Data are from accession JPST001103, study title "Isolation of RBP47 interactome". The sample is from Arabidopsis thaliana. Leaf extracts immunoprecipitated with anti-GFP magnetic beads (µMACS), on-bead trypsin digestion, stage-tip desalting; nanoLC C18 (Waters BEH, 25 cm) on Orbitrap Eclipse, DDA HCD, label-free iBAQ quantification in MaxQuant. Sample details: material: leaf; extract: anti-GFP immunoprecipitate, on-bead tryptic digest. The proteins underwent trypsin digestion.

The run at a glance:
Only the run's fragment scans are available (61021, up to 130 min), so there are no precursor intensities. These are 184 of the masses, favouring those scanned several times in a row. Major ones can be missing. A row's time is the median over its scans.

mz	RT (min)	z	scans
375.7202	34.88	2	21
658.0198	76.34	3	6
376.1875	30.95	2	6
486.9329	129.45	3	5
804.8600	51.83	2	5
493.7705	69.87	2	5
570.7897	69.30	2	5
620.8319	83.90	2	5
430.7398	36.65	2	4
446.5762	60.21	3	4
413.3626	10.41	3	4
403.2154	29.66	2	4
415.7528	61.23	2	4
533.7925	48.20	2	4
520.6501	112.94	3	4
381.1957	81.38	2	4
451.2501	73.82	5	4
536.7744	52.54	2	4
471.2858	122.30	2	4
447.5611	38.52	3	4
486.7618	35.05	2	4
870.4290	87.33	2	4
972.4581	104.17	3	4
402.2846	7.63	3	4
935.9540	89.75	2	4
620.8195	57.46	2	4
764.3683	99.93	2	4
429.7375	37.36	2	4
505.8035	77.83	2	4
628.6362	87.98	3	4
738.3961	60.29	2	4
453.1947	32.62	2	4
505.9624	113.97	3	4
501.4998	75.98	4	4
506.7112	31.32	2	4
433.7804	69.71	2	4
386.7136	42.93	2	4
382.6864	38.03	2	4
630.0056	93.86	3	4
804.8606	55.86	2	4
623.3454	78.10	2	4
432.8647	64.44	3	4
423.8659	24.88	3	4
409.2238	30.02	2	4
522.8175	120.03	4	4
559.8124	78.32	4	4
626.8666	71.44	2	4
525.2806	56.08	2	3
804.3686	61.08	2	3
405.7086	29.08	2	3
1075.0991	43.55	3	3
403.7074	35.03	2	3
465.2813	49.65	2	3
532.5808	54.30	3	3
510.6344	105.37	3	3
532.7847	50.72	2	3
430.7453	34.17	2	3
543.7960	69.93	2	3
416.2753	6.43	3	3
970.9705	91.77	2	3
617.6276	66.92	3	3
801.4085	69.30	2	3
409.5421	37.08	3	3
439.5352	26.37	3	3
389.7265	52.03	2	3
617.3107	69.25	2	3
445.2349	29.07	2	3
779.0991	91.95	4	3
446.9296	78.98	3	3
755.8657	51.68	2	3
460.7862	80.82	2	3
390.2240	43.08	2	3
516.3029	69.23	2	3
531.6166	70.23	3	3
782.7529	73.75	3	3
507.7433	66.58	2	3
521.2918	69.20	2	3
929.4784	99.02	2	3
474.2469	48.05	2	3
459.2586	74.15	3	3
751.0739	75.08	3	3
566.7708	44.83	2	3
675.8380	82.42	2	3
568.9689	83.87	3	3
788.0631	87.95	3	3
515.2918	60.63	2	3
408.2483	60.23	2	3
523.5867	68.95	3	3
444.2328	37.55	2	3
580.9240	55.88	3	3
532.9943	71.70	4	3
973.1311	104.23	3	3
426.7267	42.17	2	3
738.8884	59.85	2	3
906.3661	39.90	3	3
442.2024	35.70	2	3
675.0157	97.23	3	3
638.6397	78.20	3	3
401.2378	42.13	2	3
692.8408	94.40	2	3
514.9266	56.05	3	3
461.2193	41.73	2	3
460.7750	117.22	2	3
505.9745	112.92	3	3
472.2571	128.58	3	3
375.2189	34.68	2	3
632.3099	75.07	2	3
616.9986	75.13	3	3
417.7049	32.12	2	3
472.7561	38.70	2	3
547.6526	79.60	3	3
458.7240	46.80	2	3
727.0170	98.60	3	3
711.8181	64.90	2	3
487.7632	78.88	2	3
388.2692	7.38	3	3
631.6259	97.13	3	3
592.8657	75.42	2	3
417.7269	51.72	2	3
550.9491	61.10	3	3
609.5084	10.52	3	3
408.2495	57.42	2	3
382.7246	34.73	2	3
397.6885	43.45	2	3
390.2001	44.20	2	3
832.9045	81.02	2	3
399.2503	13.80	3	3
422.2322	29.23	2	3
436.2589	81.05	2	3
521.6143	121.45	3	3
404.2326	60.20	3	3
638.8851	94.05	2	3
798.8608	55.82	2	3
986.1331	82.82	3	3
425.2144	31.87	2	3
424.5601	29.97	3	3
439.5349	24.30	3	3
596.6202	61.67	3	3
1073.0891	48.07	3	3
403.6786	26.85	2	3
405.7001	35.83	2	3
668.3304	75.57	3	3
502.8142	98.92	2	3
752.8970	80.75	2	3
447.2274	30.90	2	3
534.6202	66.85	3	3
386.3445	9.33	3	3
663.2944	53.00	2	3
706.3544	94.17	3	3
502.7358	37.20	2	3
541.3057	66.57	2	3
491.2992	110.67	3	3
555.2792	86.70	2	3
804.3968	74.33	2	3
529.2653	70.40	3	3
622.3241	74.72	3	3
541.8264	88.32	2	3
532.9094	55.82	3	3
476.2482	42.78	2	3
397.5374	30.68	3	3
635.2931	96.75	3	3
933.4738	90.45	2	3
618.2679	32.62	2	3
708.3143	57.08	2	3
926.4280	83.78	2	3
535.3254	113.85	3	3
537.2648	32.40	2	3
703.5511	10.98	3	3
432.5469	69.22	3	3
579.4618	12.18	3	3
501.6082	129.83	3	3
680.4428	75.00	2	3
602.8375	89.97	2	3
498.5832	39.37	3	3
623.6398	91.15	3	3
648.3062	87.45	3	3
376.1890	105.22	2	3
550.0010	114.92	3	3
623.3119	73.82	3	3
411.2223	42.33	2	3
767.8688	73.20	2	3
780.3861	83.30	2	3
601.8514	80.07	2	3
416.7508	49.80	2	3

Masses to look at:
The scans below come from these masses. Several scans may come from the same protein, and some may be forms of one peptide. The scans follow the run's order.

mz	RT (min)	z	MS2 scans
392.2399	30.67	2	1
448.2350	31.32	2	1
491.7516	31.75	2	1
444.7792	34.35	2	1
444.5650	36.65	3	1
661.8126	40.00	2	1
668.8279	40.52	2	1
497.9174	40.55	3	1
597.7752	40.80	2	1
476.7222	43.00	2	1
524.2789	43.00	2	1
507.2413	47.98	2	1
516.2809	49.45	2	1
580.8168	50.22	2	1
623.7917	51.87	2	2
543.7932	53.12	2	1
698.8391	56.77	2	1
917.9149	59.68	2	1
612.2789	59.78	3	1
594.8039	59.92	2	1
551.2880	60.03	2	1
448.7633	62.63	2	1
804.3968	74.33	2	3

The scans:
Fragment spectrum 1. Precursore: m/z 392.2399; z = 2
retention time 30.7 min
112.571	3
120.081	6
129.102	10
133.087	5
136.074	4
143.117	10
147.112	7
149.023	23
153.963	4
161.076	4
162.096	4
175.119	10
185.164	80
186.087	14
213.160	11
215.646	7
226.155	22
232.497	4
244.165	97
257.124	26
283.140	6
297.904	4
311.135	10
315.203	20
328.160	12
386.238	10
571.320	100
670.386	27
Ions assigned: 147.112 (y1), 244.165 (y2), 315.203 (y3), 386.238 (y4), 571.320 (y6), 670.386 (y7), 213.160 (b2), 129.102 (y1-H2O), 226.155 (y2-H2O), 185.164 (a2), 186.087 (int(GQ)), 257.124 (int(GQA)), 328.160 (int(GQAA))
Proposed peptide: LVGQAAPK
Certainty: 99%

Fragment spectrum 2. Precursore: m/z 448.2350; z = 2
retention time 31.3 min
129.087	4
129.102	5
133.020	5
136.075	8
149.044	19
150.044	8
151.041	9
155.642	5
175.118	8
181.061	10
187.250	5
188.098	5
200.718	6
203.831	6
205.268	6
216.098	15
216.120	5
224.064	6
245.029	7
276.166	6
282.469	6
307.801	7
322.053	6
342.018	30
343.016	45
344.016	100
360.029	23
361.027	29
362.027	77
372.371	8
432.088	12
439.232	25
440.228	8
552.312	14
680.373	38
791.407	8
Ions assigned: 175.118 (y1), 276.166 (y2), 439.232 (y3), 552.312 (y4), 680.373 (y5), 216.098 (b2), 791.407 (y6-NH3), 136.075 (immonium Y)
Proposed peptide: SQQIYTR
Certainty: 99%

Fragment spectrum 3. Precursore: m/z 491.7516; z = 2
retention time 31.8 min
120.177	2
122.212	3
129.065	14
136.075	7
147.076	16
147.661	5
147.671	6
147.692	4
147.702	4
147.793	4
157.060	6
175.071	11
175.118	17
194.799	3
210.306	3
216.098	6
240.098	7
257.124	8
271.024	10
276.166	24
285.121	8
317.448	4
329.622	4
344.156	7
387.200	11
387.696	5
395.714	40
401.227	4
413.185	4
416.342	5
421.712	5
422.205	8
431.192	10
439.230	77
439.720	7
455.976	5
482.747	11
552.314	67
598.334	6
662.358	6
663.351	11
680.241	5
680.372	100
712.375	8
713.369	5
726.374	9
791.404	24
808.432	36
Relative to scan 2, the neutral mass is about 87.03 Da heavier. Shared peaks include scan 2's y1, y2, y3, y4 and y5.
Ions assigned: 175.118 (y1), 276.166 (y2), 439.230 (y3), 552.314 (y4), 680.372 (y5), 808.432 (y6), 175.071 (b2), 431.192 (b4), 422.205 (y3-NH3), 662.358 (y5-H2O), 663.351 (y5-NH3), 791.404 (y6-NH3), 395.714 (y6-H2O²⁺), 439.720 (y7-NH3²⁺), 157.060 (b2-H2O), 285.121 (b3-H2O), 147.076 (a2), 482.747 (precursor-H2O²⁺), 216.098 (int(SQ)), 257.124 (int(QQ)), 344.156 (int(SQQ)), 136.075 (immonium Y)
Proposed peptide: SSQQIYTR
Certainty: 99%

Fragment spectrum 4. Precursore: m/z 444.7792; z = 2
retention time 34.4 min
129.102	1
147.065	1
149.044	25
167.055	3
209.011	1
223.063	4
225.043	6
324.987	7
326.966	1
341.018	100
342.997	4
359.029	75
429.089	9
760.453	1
Ions assigned: 760.453 (y8), 129.102 (y1-H2O)
Proposed peptide: KAISIAASK
Certainty: 60%
Other possibilities: another sequence or form (confidence 40%)

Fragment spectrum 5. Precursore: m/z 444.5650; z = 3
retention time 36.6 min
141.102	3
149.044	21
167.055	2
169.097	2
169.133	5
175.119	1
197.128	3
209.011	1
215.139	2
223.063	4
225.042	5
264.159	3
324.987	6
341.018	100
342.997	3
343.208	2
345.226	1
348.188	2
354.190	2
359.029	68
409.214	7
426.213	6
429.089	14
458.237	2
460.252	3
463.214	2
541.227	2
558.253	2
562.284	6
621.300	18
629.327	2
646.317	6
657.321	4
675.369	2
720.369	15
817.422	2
Ions assigned: 348.188 (y3), 463.214 (y4), 562.284 (y5), 675.369 (y6), 558.253 (b5), 657.321 (b6), 169.097 (b2-NH3), 541.227 (b5-NH3), 629.327 (a6)
Proposed peptide: KGEENVIVDNSK
Certainty: 90%

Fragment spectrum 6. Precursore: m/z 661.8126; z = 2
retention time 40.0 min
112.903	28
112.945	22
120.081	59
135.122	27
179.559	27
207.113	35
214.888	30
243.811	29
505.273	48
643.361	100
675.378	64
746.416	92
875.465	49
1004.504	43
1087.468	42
Ions assigned: 505.273 (y5), 675.378 (y7), 746.416 (y8), 875.465 (y9), 1004.504 (y10)
Proposed peptide: SSGSEEAAVSAATR
Certainty: 90%

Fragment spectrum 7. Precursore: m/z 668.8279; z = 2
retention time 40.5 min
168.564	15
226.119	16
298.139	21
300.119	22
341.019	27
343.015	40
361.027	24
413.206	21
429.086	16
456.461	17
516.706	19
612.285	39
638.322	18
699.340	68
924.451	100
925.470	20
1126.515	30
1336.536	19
Ions assigned: 699.340 (y6), 924.451 (y8), 1126.515 (y10), 612.285 (y11²⁺), 413.206 (b4), 638.322 (b6), 226.119 (int(PQ)), 300.119 (int(PSD))
Proposed peptide: LPSDPQPSNPER
Certainty: 90%

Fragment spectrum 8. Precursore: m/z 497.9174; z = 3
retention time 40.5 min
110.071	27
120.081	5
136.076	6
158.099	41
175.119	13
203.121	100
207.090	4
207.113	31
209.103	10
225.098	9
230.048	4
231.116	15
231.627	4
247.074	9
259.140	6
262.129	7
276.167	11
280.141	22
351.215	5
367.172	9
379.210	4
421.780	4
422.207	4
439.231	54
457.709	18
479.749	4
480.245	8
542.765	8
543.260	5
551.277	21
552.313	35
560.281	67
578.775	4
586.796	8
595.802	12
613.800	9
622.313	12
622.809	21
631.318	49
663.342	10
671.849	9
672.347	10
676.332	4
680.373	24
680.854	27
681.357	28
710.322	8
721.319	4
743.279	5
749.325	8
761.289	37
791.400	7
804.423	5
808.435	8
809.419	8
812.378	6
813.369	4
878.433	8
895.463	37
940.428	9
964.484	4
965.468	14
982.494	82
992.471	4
Compared with scan 3, this peptide measures about 509.24 Da heavier. Recurring here: scan 3's y1, y2, y3, y4, y5 and y6. Shifted by that mass: scan 3's b4 to 940.428 (b9 here).
Ions assigned: 175.119 (y1), 276.167 (y2), 439.231 (y3), 552.313 (y4), 680.373 (y5), 808.435 (y6), 895.463 (y7), 982.494 (y8), 560.281 (y9²⁺), 595.802 (y10²⁺), 631.318 (y11²⁺), 680.854 (y12²⁺), 231.116 (b2), 812.378 (b8), 940.428 (b9), 259.140 (y2-NH3), 422.207 (y3-NH3), 663.342 (y5-NH3), 791.400 (y6-NH3), 878.433 (y7-NH3), 964.484 (y8-H2O), 965.468 (y8-NH3), 551.277 (y9-H2O²⁺), 586.796 (y10-H2O²⁺), 622.313 (y11-H2O²⁺), 622.809 (y11-NH3²⁺), 671.849 (y12-H2O²⁺), 672.347 (y12-NH3²⁺), 203.121 (a2), 209.103 (int(AH)), 225.098 (int(HS)), 280.141 (int(AAH)), 367.172 (int(AAHS)), 379.210 (int(VAAH)), 110.071 (immonium H), 136.076 (immonium Y), 681.357 (y12²⁺ M+1)
Proposed peptide: MVAAHSSQQIYTR
Certainty: 99%

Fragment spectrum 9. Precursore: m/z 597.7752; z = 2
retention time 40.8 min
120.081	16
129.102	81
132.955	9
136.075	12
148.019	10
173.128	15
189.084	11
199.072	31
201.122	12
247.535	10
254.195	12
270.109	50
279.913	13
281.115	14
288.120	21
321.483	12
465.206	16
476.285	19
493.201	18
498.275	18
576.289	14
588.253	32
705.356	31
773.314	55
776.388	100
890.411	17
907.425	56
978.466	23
Ions assigned: 476.285 (y4), 705.356 (y6), 776.388 (y7), 907.425 (y8), 978.466 (y9), 288.120 (b3), 890.411 (y8-NH3), 199.072 (b2-H2O), 270.109 (b3-H2O), 189.084 (a2), 173.128 (int(LS-CO)), 201.122 (int(LS))
Proposed peptide: DTAMANDTLSR
Certainty: 99%

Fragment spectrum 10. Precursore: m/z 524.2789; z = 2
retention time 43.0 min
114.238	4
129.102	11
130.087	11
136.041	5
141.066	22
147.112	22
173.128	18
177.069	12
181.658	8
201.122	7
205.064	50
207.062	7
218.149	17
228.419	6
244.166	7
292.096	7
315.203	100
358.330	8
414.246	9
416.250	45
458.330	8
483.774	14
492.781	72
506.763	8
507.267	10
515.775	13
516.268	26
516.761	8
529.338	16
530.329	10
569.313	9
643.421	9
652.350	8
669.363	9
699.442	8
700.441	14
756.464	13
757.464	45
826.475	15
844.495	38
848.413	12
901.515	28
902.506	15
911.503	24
Ions assigned: 147.112 (y1), 218.149 (y2), 315.203 (y3), 416.250 (y4), 529.338 (y5), 699.442 (y7), 756.464 (y8), 205.064 (b2), 292.096 (b3), 129.102 (y1-H2O), 130.087 (y1-NH3), 201.122 (y2-NH3), 826.475 (y9-NH3), 141.066 (b2-CH4SO), 177.069 (a2), 515.775 (precursor-NH3²⁺)
Proposed peptide: M[Oxidation]GSGGLITPAK
Certainty: 99%

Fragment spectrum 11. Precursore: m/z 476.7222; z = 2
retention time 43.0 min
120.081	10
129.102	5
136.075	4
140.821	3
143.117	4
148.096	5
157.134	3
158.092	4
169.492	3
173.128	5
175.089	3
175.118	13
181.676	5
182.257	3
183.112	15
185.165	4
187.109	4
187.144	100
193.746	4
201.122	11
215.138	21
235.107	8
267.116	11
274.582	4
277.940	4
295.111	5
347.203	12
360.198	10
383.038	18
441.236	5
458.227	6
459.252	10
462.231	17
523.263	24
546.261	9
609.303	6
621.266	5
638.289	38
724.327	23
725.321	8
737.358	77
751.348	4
Ions assigned: 175.118 (y1), 347.203 (y3), 462.231 (y4), 609.303 (y5), 724.327 (y6), 158.092 (y1-NH3), 201.122 (a2), 120.081 (immonium F)
Proposed peptide: EVDFDTAR
Certainty: 99%

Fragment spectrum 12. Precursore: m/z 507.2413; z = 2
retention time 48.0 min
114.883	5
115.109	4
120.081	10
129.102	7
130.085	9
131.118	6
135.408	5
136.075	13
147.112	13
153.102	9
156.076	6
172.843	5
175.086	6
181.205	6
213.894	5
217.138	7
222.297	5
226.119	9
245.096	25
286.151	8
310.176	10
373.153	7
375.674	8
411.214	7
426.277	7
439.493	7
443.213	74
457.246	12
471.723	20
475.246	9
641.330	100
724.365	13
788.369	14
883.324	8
Ions assigned: 147.112 (y1), 310.176 (y2), 457.246 (y3), 641.330 (y5), 788.369 (y6), 443.213 (y7²⁺), 471.723 (y8²⁺), 226.119 (b3), 373.153 (b4), 129.102 (y1-H2O), 130.085 (y1-NH3), 724.365 (y6-CH4SO), 411.214 (y7-CH4SO²⁺), 475.246 (precursor-CH4SO²⁺), 245.096 (int(PM[Oxidation])), 120.081 (immonium F), 136.075 (immonium Y)
Proposed peptide: AGPM[Oxidation]PSFYK
Certainty: 99%

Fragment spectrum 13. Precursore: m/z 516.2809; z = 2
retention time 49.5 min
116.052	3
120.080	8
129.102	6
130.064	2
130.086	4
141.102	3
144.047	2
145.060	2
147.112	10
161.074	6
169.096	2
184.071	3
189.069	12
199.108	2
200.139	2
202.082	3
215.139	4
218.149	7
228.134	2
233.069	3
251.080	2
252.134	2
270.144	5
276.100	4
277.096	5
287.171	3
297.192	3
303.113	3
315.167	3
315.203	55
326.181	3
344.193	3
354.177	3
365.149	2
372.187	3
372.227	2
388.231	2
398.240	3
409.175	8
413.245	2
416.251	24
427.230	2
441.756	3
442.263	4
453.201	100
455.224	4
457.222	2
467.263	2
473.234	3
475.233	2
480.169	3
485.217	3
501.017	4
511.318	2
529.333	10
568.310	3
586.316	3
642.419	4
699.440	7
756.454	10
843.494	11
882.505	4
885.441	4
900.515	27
Against scan 10, this peptide measures about 16.00 Da lighter. The peaks in common include scan 10's y1, y2, y3, y4, y5, y7 and y8. Shifted by that mass: that scan's b2 to 189.069, b3 to 276.100.
Ions assigned: 147.112 (y1), 218.149 (y2), 315.203 (y3), 416.251 (y4), 529.333 (y5), 642.419 (y6), 699.440 (y7), 756.454 (y8), 843.494 (y9), 900.515 (y10), 189.069 (b2), 276.100 (b3), 885.441 (b10), 129.102 (y1-H2O), 130.086 (y1-NH3), 200.139 (y2-H2O), 297.192 (y3-H2O), 398.240 (y4-H2O), 511.318 (y5-H2O), 413.245 (y9-H2O²⁺), 882.505 (y10-H2O), 441.756 (y10-H2O²⁺), 485.217 (b6-H2O), 161.074 (a2), 141.102 (int(PA-CO)), 145.060 (int(GS)), 169.096 (int(PA)), 184.071 (int(GSG-H2O)), 199.108 (int(TP)), 202.082 (int(GSG)), 215.139 (int(IT)), 228.134 (int(GGL)), 252.134 (int(TPA-H2O)), 270.144 (int(TPA)), 315.167 (int(SGGL))
Proposed peptide: MGSGGLITPAK
Certainty: 99%

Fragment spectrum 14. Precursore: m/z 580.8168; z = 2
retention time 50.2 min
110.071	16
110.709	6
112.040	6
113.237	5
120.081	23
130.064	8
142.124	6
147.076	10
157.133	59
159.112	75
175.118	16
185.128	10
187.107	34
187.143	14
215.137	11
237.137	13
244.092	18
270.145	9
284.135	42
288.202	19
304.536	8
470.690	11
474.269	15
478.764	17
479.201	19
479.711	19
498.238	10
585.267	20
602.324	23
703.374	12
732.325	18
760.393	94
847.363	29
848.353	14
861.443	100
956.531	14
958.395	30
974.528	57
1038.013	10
Ions assigned: 175.118 (y1), 288.202 (y2), 474.269 (y4), 602.324 (y5), 703.374 (y6), 760.393 (y7), 861.443 (y8), 974.528 (y9), 187.107 (b2), 478.764 (y9-H2O²⁺), 159.112 (a2), 187.143 (int(LT-CO)), 215.137 (int(LT))
Proposed peptide: SVLTGTQGEIR
Certainty: 99%

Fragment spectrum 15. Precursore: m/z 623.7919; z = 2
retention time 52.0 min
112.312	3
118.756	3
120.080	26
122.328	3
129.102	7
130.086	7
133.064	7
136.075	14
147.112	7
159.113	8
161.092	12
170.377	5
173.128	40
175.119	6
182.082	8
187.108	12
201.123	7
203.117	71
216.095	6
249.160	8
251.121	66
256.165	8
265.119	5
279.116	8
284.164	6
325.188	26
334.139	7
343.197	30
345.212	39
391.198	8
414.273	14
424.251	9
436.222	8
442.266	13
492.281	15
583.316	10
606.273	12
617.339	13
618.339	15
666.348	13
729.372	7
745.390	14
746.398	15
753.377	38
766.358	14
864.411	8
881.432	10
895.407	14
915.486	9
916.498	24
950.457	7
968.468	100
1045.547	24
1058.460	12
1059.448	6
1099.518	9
Ions assigned: 147.112 (y1), 345.212 (y3), 492.281 (y4), 666.348 (y6), 753.377 (y7), 881.432 (y8), 968.468 (y9), 1099.518 (y10), 279.116 (b2), 129.102 (y1-H2O), 130.086 (y1-NH3), 864.411 (y8-NH3), 950.457 (y9-H2O), 251.121 (a2), 120.080 (immonium F)
Proposed peptide: FMSQSSSFPTK
Certainty: 99%

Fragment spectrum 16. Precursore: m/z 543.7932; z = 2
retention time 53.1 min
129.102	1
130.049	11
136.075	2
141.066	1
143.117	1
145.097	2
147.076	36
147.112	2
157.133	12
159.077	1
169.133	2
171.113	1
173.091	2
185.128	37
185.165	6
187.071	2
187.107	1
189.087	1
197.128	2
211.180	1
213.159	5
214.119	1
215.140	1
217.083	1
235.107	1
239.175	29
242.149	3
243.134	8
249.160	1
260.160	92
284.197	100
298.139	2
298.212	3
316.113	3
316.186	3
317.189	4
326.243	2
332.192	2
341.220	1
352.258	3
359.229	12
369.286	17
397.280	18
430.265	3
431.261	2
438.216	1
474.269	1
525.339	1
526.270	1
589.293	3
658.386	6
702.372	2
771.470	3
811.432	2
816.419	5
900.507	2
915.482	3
Ions assigned: 147.112 (y1), 332.192 (y3), 431.261 (y4), 658.386 (y6), 771.470 (y7), 900.507 (y8), 187.071 (b2), 316.113 (b3), 129.102 (y1-H2O), 159.077 (a2)
Proposed peptide: ADELINVGQK
Certainty: 90%

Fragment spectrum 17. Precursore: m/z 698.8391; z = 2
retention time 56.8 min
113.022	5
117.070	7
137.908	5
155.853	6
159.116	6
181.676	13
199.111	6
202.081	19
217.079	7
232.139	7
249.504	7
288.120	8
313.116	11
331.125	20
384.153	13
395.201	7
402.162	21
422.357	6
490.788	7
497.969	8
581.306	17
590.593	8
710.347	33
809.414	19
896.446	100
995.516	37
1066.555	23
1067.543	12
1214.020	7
Ions assigned: 232.139 (y2), 395.201 (y3), 581.306 (y5), 710.347 (y6), 809.414 (y7), 896.446 (y8), 995.516 (y9), 1066.555 (y10), 202.081 (b2), 331.125 (b3), 402.162 (b4), 313.116 (b3-H2O), 384.153 (b4-H2O), 288.120 (int(SEA))
Proposed peptide: NSEAVSVESVYGR
Certainty: 99%

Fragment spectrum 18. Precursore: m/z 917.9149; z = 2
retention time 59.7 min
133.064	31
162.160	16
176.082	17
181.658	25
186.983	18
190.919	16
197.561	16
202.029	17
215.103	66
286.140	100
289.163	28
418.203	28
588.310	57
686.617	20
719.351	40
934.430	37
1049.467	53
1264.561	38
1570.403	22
Ions assigned: 289.163 (y2), 418.203 (y3), 588.310 (y5), 719.351 (y6), 1049.467 (y9), 1264.561 (y11), 215.103 (b2), 286.140 (b3)
Proposed peptide: VDALGDSQDNTMGLENR
Certainty: 99%

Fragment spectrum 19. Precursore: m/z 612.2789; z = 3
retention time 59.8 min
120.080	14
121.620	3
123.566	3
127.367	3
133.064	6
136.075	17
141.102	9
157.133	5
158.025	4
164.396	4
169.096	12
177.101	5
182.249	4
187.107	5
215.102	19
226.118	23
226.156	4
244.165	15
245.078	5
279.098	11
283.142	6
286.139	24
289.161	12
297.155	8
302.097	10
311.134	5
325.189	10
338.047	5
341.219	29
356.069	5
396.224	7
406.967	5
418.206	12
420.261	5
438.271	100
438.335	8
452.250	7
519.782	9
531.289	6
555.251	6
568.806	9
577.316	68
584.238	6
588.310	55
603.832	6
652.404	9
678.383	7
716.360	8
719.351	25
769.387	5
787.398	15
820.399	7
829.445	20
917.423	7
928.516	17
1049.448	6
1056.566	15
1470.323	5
The same neutral mass as scan 18, at another charge and at about the same time. Recurring here: scan 18's b2, b3, y2, y3, y5 and y6.
Ions assigned: 289.161 (y2), 418.206 (y3), 531.289 (y4), 588.310 (y5), 719.351 (y6), 820.399 (y7), 215.102 (b2), 286.139 (b3), 187.107 (a2)
Proposed peptide: VDALGDSQDNTMGLENR
Certainty: 99%

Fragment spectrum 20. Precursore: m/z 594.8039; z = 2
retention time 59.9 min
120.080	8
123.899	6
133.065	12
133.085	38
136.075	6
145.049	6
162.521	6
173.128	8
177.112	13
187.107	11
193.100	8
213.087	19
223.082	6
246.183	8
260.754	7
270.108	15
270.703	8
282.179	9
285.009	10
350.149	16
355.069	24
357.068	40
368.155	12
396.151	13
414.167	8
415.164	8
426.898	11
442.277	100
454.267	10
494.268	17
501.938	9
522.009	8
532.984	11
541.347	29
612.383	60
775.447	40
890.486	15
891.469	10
Ions assigned: 442.277 (y4), 541.347 (y5), 612.383 (y6), 775.447 (y7), 494.268 (y9²⁺), 414.167 (b5), 396.151 (b5-H2O), 213.087 (int(PD)), 270.108 (int(GPD)), 136.075 (immonium Y)
Proposed peptide: SGGPDYAVPLGR
Certainty: 99%

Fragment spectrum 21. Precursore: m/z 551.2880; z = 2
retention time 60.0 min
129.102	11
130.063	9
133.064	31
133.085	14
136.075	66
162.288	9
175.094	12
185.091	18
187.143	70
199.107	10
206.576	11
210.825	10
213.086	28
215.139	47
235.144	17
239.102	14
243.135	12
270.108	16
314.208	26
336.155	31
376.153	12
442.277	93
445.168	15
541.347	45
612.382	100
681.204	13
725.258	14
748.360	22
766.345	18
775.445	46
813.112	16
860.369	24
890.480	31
Against scan 20, this peptide measures about 87.03 Da lighter. Recurring here: scan 20's y4, y5, y6 and y7.
Ions assigned: 442.277 (y4), 541.347 (y5), 612.382 (y6), 775.445 (y7), 890.480 (y8), 185.091 (int(PD-CO)), 213.086 (int(PD)), 270.108 (int(GPD)), 376.153 (int(PDY)), 136.075 (immonium Y)
Proposed peptide: GGPDYAVPLGR
Certainty: 99%

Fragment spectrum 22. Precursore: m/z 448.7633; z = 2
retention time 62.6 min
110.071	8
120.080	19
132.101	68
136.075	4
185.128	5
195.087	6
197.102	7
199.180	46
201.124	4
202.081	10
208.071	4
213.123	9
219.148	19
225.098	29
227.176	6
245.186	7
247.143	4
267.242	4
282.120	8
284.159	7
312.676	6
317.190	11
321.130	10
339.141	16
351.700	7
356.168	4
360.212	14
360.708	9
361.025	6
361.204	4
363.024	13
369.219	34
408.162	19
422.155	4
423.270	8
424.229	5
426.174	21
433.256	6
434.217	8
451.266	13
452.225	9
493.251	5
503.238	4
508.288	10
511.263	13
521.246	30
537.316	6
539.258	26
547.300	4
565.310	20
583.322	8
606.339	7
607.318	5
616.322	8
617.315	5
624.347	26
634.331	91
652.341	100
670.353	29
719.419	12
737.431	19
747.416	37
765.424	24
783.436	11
Ions assigned: 132.101 (y1), 245.186 (y2), 583.322 (y6), 670.353 (y7), 783.436 (y8), 227.176 (b2), 451.266 (b4), 508.288 (b5), 565.310 (b6), 652.341 (b7), 765.424 (b8), 433.256 (b4-H2O), 547.300 (b6-H2O), 634.331 (b7-H2O), 747.416 (b8-H2O), 199.180 (a2), 423.270 (a4), 537.316 (a6), 624.347 (a7), 737.431 (a8), 195.087 (int(HG)), 197.102 (int(SH-CO)), 201.124 (int(IS)), 202.081 (int(GGS)), 225.098 (int(SH)), 282.120 (int(SHG)), 339.141 (int(SHGG)), 110.071 (immonium H)
Proposed peptide: LISHGGSLL
Certainty: 99%

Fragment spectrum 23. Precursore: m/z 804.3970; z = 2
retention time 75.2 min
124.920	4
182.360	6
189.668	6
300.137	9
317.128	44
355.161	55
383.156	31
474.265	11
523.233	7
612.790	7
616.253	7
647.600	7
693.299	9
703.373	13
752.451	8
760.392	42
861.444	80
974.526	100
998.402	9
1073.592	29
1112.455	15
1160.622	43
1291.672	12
Against scan 14, this peptide measures about 447.16 Da heavier. Recurring here: that scan's y4, y6, y7, y8 and y9.
Ions assigned: 474.265 (y4), 703.373 (y6), 760.392 (y7), 861.444 (y8), 974.526 (y9), 1073.592 (y10), 1160.622 (y11), 1291.672 (y12), 317.128 (b3), 616.253 (b6-H2O)
Proposed peptide: MGQMSVLTGTQGEIR
Certainty: 99%

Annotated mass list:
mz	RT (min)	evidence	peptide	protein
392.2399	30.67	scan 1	LVGQAAPK	NOP5-2
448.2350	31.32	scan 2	SQQIYTR	RPS25E (or a close relative)
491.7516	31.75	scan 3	SSQQIYTR	RPS25E (or a close relative)
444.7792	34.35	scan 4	KAISIAASK (uncertain)	rpl16, if the peptide is right
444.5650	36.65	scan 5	KGEENVIVDNSK	WDL4
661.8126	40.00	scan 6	SSGSEEAAVSAATR	DCAF1
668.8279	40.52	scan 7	LPSDPQPSNPER	DCAF1
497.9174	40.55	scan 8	MVAAHSSQQIYTR	RPS25E
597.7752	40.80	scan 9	DTAMANDTLSR	BRR2A (or a close relative)
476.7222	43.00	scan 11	EVDFDTAR	MED26C
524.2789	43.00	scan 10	M[Oxidation]GSGGLITPAK	NOP5-2
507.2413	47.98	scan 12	AGPM[Oxidation]PSFYK	WDL4
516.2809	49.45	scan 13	MGSGGLITPAK	NOP5-2
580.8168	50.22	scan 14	SVLTGTQGEIR	PER12
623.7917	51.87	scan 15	FMSQSSSFPTK	WDL4
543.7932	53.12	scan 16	ADELINVGQK	TIF3A1
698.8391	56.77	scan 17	NSEAVSVESVYGR	MGO3.1
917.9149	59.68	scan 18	VDALGDSQDNTMGLENR	NOP5-2
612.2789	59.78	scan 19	VDALGDSQDNTMGLENR	NOP5-2
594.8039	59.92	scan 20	SGGPDYAVPLGR	PER12
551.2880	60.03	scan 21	GGPDYAVPLGR	PER12
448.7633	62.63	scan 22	LISHGGSLL	NOP5-2 (or a close relative)
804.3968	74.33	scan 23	MGQMSVLTGTQGEIR	PER12

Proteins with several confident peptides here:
- Scans 1, 10, 13, 18, 19 and 22: 4 peptides of Probable nucleolar protein 5-2 (NOP5-2, Q9MAB3). These scans cover residues 297-305, 345-352, 371-387 and 424-434 of its 533 residues. 1 of the peptides could also come from a close relative.
- Scans 2, 3 and 8: 3 peptides of Small ribosomal subunit protein eS25w (RPS25E, Q9T029). These scans cover residues 92-104 of its 108 residues. 2 of the peptides could also come from a close relative.
- Scans 5, 12 and 15: 3 peptides of Protein WVD2-like 4 (WDL4, Q9SJ62). These scans cover residues 14-25, 92-102 and 301-309 of its 432 residues.
- Scans 6 and 7: 2 peptides of DDB1- and CUL4-associated factor homolog 1 (DCAF1, Q9M086). These scans cover residues 453-466 and 1366-1377 of its 1883 residues.
- Scans 14, 20, 21 and 23: 4 peptides of Peroxidase 12 (PER12, Q96520). These scans cover residues 155-166 and 318-332 of its 358 residues.